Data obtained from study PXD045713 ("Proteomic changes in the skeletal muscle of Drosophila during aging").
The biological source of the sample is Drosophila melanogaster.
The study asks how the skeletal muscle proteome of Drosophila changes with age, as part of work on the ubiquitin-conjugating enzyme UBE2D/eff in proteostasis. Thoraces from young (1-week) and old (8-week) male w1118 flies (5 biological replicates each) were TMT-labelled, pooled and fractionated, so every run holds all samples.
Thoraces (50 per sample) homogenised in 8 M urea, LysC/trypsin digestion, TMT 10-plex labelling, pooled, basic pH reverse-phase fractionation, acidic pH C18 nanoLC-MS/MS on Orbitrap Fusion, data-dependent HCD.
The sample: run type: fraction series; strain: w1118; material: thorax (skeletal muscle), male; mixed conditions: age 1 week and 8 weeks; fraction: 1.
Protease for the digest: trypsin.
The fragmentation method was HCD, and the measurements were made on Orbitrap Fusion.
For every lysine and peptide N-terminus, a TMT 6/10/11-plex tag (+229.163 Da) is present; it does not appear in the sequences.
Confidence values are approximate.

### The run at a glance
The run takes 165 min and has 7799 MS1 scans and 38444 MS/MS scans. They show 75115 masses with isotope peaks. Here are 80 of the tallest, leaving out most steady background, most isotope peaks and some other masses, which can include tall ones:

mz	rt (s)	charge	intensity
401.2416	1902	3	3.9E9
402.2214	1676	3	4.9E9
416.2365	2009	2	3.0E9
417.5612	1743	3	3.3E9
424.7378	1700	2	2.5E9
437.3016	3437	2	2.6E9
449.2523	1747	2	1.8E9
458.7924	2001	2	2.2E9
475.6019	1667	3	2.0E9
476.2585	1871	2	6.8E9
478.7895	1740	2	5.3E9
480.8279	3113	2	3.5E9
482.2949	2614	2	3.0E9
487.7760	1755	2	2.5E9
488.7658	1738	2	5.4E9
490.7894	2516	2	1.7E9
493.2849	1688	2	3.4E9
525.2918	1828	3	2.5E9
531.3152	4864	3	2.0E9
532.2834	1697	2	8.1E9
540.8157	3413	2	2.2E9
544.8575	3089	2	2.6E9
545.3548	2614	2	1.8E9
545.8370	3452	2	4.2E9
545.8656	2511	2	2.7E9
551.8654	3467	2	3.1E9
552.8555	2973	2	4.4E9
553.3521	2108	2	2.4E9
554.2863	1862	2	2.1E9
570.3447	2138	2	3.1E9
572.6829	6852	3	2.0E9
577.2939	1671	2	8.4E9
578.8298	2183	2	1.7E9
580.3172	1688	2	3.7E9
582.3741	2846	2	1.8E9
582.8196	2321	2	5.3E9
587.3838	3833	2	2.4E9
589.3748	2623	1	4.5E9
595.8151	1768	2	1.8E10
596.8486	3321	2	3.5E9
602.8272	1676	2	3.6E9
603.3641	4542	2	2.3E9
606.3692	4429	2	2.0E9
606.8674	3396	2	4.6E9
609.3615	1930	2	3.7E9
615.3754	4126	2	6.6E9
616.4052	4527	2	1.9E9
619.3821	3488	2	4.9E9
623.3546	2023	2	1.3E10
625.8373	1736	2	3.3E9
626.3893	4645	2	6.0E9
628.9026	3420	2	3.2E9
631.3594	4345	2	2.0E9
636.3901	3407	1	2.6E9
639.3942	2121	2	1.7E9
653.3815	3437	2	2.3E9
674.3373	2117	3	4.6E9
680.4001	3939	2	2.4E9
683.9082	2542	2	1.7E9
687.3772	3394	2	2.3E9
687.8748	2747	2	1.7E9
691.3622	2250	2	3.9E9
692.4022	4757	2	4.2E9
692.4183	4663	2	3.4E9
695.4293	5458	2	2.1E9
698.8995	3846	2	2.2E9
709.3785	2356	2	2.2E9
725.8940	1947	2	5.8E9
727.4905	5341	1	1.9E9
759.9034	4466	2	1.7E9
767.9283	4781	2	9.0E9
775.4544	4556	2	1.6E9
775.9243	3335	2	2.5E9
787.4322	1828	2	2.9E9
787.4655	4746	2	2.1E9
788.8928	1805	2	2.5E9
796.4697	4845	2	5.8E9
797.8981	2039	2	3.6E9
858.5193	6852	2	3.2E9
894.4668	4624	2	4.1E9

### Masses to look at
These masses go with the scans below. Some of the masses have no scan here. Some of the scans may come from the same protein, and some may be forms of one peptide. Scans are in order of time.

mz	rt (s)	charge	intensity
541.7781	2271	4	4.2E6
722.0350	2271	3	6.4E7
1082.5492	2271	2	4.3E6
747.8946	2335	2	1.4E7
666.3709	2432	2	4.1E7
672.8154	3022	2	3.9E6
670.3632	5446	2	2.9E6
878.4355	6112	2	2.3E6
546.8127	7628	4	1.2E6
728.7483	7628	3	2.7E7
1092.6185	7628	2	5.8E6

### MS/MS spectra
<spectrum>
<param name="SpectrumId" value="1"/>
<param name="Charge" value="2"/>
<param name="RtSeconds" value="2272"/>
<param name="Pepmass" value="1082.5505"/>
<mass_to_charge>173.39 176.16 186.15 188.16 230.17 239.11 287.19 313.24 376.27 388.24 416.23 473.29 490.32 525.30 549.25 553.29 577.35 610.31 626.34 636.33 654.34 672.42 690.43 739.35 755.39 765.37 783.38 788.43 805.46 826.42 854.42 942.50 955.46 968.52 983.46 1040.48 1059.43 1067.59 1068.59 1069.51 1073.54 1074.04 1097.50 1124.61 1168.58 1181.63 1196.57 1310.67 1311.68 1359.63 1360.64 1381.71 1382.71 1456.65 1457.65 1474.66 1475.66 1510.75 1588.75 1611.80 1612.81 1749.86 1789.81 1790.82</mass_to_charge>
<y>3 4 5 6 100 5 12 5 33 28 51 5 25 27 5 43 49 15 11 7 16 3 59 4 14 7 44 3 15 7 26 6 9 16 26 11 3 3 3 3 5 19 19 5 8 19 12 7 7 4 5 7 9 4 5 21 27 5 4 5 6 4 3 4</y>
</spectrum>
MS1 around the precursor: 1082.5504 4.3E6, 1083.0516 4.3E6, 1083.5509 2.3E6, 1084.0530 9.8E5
Call: GEHTEAEGGVYDISNK (confidence 99%)
From: Isoform A of Arginine kinase 1 (Argk1, P48610-2) (or a close relative)
Matched peaks:
376.27 y1
490.32 y2
577.35 y3
690.43 y4
805.46 y5
968.52 y6
1067.59 y7
1124.61 y8
1181.63 y9
1310.67 y10
1381.71 y11
1510.75 y12
1611.80 y13
287.19 b1
416.23 b2
553.29 b3
654.34 b4
783.38 b5
854.42 b6
983.46 b7
1040.48 b8
1097.50 b9
549.25 b9^2
1196.57 b10
1359.63 b11
1474.66 b12
473.29 y2-17
672.42 y4-18
788.43 y5-17
636.33 b4-18
765.37 b5-18
1456.65 b12-18
388.24 a2
525.30 a3
626.34 a4
755.39 a5
826.42 a6
955.46 a7
1069.51 a9
1168.58 a10
1073.54 precursor-18^2
1074.04 precursor-17^2
239.11 internal-HT
230.17 intact tag
1068.59 y7 M+1
1311.68 y10 M+1
1360.64 b11 M+1
1382.71 y11 M+1
1457.65 b12-18 M+1
1475.66 b12 M+1
1612.81 y13 M+1

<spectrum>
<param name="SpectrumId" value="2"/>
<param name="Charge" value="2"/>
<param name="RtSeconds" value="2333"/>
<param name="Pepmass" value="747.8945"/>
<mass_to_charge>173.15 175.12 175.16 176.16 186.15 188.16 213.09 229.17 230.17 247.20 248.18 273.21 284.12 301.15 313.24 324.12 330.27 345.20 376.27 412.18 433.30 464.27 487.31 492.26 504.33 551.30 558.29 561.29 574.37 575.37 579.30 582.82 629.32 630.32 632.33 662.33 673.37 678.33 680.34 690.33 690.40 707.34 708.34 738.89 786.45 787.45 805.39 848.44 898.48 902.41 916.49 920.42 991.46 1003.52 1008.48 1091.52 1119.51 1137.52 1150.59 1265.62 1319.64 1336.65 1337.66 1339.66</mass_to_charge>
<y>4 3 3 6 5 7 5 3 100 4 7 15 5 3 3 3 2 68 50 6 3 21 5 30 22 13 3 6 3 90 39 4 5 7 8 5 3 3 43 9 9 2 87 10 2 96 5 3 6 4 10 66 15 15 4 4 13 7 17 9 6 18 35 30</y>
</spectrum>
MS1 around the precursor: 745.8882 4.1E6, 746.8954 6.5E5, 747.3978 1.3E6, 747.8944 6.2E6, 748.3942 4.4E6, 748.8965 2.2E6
Call: DFSEPDAQK (confidence 99%)
From: Deoxyribonuclease TATDN1 (Dmel\CG3308, Q9VDC1)
Matched peaks:
376.27 y1
504.33 y2
575.37 y3
690.40 y4
787.45 y5
916.49 y6
1003.52 y7
1150.59 y8
345.20 b1
492.26 b2
579.30 b3
708.34 b4
805.39 b5
920.42 b6
991.46 b7
1119.51 b8
487.31 y2-17
673.37 y4-17
898.48 y6-18
561.29 b3-18
690.33 b4-18
902.41 b6-18
464.27 a2
551.30 a3
680.34 a4
1091.52 a8
738.89 precursor-18^2
213.09 internal-PD
284.12 internal-PDA
412.18 internal-PDAQ
230.17 intact tag

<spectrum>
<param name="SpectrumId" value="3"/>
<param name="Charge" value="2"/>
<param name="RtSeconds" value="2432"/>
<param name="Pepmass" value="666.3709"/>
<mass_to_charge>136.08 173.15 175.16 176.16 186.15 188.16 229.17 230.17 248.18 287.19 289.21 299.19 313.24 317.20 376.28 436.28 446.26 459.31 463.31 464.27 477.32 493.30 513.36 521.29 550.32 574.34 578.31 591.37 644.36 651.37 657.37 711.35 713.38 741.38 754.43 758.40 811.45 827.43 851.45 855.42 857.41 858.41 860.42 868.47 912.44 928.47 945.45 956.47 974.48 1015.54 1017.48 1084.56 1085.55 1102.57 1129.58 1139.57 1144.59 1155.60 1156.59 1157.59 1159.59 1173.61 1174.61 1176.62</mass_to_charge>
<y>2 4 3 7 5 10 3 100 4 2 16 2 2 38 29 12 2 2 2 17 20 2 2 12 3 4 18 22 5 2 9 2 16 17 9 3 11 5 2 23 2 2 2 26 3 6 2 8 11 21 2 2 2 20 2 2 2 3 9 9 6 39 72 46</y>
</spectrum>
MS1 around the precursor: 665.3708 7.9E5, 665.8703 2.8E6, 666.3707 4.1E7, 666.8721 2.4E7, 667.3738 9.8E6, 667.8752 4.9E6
Call: SFGGYNTK (confidence 99%)
From: Protein phosphatase PP2A 55 kDa regulatory subunit (tws, P36872)
Matched peaks:
376.28 y1
477.32 y2
591.37 y3
754.43 y4
811.45 y5
868.47 y6
1015.54 y7
317.20 b1
464.27 b2
521.29 b3
578.31 b4
741.38 b5
855.42 b6
956.47 b7
459.31 y2-18
574.34 y3-17
851.45 y6-17
446.26 b2-18
289.21 a1
436.28 a2
493.30 a3
550.32 a4
713.38 a5
827.43 a6
928.47 a7
657.37 precursor-18^2
136.08 immonium Y
230.17 intact tag

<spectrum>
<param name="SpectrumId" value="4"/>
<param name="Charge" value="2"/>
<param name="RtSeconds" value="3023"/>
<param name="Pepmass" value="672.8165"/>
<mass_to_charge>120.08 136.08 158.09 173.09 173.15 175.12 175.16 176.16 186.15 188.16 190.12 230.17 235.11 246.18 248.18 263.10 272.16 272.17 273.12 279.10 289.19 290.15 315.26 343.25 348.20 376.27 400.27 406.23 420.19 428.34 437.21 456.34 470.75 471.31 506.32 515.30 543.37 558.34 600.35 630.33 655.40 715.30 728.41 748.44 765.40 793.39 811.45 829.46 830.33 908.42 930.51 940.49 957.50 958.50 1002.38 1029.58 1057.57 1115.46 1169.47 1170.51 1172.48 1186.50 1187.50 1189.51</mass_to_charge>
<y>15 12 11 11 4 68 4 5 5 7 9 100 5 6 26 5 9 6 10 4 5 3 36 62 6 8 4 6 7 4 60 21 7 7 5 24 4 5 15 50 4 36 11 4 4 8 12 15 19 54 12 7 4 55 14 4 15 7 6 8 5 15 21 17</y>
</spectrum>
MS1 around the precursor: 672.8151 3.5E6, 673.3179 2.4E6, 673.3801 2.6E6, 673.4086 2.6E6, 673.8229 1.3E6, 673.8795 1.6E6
Call: LGDDYDFDR (confidence 99%)
From: Signal recognition particle receptor subunit alpha homolog (SrpRalpha, Q9U5L1)
Matched peaks:
175.12 y1
290.15 y2
437.21 y3
715.30 y5
830.33 y6
1002.38 y8
343.25 b1
400.27 b2
515.30 b3
630.33 b4
793.39 b5
908.42 b6
1170.51 b8
158.09 y1-17
273.12 y2-17
420.19 y3-17
315.26 a1
765.40 a5
235.11 internal-DF-28
263.10 internal-DF
279.10 internal-DY
120.08 immonium F
136.08 immonium Y
230.17 intact tag

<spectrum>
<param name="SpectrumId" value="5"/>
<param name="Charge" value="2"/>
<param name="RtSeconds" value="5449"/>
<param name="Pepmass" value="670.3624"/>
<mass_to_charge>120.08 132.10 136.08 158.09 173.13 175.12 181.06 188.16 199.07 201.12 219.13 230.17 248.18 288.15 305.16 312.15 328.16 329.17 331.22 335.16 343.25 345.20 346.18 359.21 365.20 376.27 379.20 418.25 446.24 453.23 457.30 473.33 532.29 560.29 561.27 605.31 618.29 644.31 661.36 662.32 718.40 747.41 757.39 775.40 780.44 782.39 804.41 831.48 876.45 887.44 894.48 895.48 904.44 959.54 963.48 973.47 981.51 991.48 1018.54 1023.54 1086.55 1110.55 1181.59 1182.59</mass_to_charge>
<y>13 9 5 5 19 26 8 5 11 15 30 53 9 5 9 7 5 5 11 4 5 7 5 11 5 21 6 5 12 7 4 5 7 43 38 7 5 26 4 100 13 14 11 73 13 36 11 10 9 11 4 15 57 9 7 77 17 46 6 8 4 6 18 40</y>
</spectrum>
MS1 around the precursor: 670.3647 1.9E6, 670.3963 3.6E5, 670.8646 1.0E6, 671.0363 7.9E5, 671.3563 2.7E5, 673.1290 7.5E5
Call: ESNPFTLFR (confidence 99%)
From: RE24628p (CG7526-RB, B3DN72)
Matched peaks:
175.12 y1
780.44 y6
894.48 y7
981.51 y8
359.21 b1
446.24 b2
560.29 b3
804.41 b5
1018.54 b7
158.09 y1-17
305.16 y2-17
887.44 b6-18
331.22 a1
418.25 a2
532.29 a3
661.36 precursor-18^2
120.08 immonium F
230.17 intact tag

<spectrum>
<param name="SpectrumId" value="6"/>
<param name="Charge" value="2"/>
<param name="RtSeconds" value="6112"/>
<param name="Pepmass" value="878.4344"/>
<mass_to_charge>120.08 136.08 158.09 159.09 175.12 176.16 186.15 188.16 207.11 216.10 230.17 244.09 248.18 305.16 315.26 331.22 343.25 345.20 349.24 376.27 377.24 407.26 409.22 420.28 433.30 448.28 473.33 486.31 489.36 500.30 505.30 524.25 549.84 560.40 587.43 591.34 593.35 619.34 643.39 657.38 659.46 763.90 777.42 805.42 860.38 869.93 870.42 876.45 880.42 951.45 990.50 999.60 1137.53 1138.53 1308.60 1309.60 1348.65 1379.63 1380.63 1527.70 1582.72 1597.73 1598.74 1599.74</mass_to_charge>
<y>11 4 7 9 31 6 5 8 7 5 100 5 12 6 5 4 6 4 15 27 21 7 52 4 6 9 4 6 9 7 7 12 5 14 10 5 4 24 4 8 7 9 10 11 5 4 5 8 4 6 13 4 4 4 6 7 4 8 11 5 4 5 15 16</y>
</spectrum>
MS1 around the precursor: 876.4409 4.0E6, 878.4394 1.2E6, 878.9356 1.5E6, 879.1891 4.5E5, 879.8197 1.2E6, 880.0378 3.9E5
Call: FAGNWANLEDSFR (confidence 99%)
From: Probable G-protein coupled receptor CG31760 (CG31760, Q9VKA4)
Matched peaks:
175.12 y1
409.22 y3
524.25 y4
880.42 y7
951.45 y8
1137.53 y9
1308.60 y11
1379.63 y12
377.24 b1
448.28 b2
505.30 b3
619.34 b4
805.42 b5
876.45 b6
990.50 b7
158.09 y1-17
305.16 y2-17
349.24 a1
420.28 a2
591.34 a4
777.42 a5
869.93 precursor-17^2
120.08 immonium F
159.09 immonium W
230.17 intact tag
870.42 precursor-17^2 M+1
1138.53 y9 M+1
1309.60 y11 M+1
1380.63 y12 M+1

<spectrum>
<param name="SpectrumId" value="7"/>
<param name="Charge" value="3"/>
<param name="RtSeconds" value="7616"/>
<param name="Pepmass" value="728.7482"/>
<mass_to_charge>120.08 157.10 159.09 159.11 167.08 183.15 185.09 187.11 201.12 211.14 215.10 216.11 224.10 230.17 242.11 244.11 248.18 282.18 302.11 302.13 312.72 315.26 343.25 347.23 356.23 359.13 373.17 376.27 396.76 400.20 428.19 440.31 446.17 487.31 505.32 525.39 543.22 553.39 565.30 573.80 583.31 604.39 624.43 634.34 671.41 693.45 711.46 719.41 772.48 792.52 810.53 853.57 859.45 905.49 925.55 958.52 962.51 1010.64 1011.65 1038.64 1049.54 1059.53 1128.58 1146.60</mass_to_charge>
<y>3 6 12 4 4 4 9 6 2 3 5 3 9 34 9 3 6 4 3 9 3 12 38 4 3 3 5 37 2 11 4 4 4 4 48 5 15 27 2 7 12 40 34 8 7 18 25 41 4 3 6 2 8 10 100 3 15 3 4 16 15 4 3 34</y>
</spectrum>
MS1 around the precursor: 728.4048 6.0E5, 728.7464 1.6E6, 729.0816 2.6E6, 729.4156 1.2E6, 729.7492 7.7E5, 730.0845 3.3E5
Call: LPIASVDIPSGWDVEK (confidence 99%)
From: NAD(P)H-hydrate epimerase (Naxe, Q9W2Y3)
Matched peaks:
376.27 y1
505.32 y2
604.39 y3
719.41 y4
905.49 y5
962.51 y6
1049.54 y7
1146.60 y8
573.80 y8^2
343.25 b1
440.31 b2
553.39 b3
624.43 b4
711.46 b5
810.53 b6
925.55 b7
1038.64 b8
487.31 y2-18
1128.58 y8-18
693.45 b5-18
792.52 b6-18
315.26 a1
525.39 a3
1010.64 a8
157.10 internal-PS-28
159.11 internal-SV-28
167.08 internal-PS-18
183.15 internal-PI-28
185.09 internal-PS
187.11 internal-SV
211.14 internal-PI
215.10 internal-VD
216.11 internal-GW-28
224.10 internal-PSG-18
242.11 internal-PSG
244.11 internal-GW
282.18 internal-PIA
302.11 internal-WD
302.13 internal-SVD
359.13 internal-GWD
373.17 internal-ASVD
428.19 internal-PSGW
446.17 internal-SGWD
543.22 internal-PSGWD
583.31 internal-PIASVD
159.09 immonium W
230.17 intact tag
1011.65 a8 M+1

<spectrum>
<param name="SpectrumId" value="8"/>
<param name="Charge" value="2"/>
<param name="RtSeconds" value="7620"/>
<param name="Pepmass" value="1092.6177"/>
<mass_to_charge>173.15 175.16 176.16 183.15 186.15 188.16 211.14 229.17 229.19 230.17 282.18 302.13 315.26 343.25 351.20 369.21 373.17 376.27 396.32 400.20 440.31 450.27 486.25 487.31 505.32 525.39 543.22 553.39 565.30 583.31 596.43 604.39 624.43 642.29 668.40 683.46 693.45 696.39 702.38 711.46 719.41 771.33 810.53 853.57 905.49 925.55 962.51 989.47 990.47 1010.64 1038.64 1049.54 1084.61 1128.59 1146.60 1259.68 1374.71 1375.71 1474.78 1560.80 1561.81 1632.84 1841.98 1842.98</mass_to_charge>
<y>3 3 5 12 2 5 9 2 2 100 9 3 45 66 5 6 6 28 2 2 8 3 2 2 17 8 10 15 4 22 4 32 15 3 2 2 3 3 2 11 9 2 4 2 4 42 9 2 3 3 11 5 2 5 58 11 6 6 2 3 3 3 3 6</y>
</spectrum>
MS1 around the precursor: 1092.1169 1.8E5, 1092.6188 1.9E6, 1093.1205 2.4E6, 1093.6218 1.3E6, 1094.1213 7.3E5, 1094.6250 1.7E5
Same neutral mass as scan 7, at another charge and at about the same time. The peaks in common include that scan's y1, y2, y3, y4, y5, y6, y7 and y8.
Call: LPIASVDIPSGWDVEK (confidence 99%)
From: NAD(P)H-hydrate epimerase (Naxe, Q9W2Y3)
Matched peaks:
376.27 y1
505.32 y2
604.39 y3
719.41 y4
905.49 y5
962.51 y6
1049.54 y7
1146.60 y8
1259.68 y9
1374.71 y10
1560.80 y12
1841.98 y15
343.25 b1
440.31 b2
553.39 b3
624.43 b4
711.46 b5
810.53 b6
925.55 b7
1038.64 b8
487.31 y2-18
702.38 y4-17
1128.59 y8-18
693.45 b5-18
315.26 a1
525.39 a3
596.43 a4
683.46 a5
1010.64 a8
183.15 internal-PI-28
211.14 internal-PI
282.18 internal-PIA
302.13 internal-SVD
369.21 internal-PIAS
373.17 internal-ASVD
543.22 internal-PSGWD
583.31 internal-PIASVD
642.29 internal-PSGWDV
230.17 intact tag
1375.71 y10 M+1
1561.81 y12 M+1

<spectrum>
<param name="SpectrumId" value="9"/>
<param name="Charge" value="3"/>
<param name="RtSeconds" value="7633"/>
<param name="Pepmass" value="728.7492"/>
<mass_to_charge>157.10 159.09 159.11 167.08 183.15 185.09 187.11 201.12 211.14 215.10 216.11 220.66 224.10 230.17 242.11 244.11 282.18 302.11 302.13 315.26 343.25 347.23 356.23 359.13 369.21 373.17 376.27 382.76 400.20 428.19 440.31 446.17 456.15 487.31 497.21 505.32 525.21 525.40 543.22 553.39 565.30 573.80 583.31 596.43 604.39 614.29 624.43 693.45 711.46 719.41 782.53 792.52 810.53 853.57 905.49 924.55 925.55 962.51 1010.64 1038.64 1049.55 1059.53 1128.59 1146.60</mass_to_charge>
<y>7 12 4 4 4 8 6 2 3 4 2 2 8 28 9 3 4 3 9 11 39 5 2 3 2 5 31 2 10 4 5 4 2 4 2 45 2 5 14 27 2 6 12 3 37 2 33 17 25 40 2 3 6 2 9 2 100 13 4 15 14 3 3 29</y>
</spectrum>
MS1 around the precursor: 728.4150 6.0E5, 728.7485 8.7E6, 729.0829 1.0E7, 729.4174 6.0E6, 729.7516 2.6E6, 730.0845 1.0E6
The same precursor as scan 7 and at about the same time. The peaks in common include scan 7's y2, y3, y4, y5, y6, y7, y8 and y8^2.
Call: LPIASVDIPSGWDVEK (confidence 99%)
From: NAD(P)H-hydrate epimerase (Naxe, Q9W2Y3)
Matched peaks:
376.27 y1
505.32 y2
604.39 y3
719.41 y4
905.49 y5
962.51 y6
1049.55 y7
1146.60 y8
573.80 y8^2
343.25 b1
440.31 b2
553.39 b3
624.43 b4
711.46 b5
810.53 b6
925.55 b7
1038.64 b8
487.31 y2-18
1128.59 y8-18
693.45 b5-18
792.52 b6-18
315.26 a1
525.40 a3
596.43 a4
782.53 a6
1010.64 a8
157.10 internal-PS-28
159.11 internal-SV-28
167.08 internal-PS-18
183.15 internal-PI-28
185.09 internal-PS
187.11 internal-SV
211.14 internal-PI
215.10 internal-VD
216.11 internal-GW-28
224.10 internal-PSG-18
242.11 internal-PSG
244.11 internal-GW
282.18 internal-PIA
302.11 internal-WD
302.13 internal-SVD
359.13 internal-GWD
369.21 internal-PIAS
373.17 internal-ASVD
428.19 internal-PSGW
446.17 internal-SGWD
543.22 internal-PSGWD
583.31 internal-PIASVD
159.09 immonium W
230.17 intact tag

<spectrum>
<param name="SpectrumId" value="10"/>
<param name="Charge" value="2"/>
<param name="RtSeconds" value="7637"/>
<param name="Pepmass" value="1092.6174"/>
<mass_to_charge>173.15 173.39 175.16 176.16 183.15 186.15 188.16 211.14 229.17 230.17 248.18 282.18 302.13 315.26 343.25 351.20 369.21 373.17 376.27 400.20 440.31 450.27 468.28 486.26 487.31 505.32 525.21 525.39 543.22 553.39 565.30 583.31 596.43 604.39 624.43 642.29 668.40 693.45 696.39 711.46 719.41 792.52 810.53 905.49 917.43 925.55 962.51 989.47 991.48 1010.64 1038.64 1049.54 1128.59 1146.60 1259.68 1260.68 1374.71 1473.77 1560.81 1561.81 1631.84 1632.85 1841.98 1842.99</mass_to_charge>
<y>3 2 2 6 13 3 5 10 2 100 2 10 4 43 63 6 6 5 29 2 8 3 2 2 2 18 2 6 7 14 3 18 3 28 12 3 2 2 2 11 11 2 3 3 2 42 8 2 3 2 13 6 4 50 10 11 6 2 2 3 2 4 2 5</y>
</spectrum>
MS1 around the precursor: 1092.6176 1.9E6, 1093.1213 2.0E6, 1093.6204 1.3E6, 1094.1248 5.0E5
The same precursor as scan 8 and at about the same time. Shared peaks include scan 8's y5, y6, y7, y8, y9, y10, y12 and y15.
Call: LPIASVDIPSGWDVEK (confidence 99%)
From: NAD(P)H-hydrate epimerase (Naxe, Q9W2Y3)
Matched peaks:
376.27 y1
505.32 y2
604.39 y3
719.41 y4
905.49 y5
962.51 y6
1049.54 y7
1146.60 y8
1259.68 y9
1374.71 y10
1473.77 y11
1560.81 y12
1631.84 y13
1841.98 y15
343.25 b1
440.31 b2
553.39 b3
624.43 b4
711.46 b5
810.53 b6
925.55 b7
1038.64 b8
487.31 y2-18
1128.59 y8-18
693.45 b5-18
792.52 b6-18
315.26 a1
525.39 a3
596.43 a4
1010.64 a8
183.15 internal-PI-28
211.14 internal-PI
282.18 internal-PIA
302.13 internal-SVD
369.21 internal-PIAS
373.17 internal-ASVD
468.28 internal-PIASV
543.22 internal-PSGWD
583.31 internal-PIASVD
642.29 internal-PSGWDV
230.17 intact tag
1260.68 y9 M+1
1561.81 y12 M+1
1842.99 y15 M+1

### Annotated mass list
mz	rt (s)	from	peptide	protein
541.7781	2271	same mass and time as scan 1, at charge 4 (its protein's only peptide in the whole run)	GEHTEAEGGVYDISNK	Argk1 (or a close relative) (rests on one peptide)
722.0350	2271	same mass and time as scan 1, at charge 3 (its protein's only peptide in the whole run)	GEHTEAEGGVYDISNK	Argk1 (or a close relative) (rests on one peptide)
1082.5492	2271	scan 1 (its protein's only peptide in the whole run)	GEHTEAEGGVYDISNK	Argk1 (or a close relative) (rests on one peptide)
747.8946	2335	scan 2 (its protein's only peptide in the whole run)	DFSEPDAQK	Deoxyribonuclease TATDN1 (Q9VDC1) (rests on one peptide)
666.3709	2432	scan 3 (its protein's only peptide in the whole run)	SFGGYNTK	tws (rests on one peptide)
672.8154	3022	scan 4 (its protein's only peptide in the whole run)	LGDDYDFDR	SrpRalpha (rests on one peptide)
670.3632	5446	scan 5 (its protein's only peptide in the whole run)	ESNPFTLFR	RE24628p (B3DN72) (rests on one peptide)
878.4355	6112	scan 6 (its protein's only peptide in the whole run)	FAGNWANLEDSFR	CG31760 (rests on one peptide)
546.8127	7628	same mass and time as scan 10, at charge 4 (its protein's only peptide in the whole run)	LPIASVDIPSGWDVEK	Naxe (rests on one peptide)
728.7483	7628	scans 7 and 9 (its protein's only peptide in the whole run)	LPIASVDIPSGWDVEK	Naxe (rests on one peptide)
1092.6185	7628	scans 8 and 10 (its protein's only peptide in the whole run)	LPIASVDIPSGWDVEK	Naxe (rests on one peptide)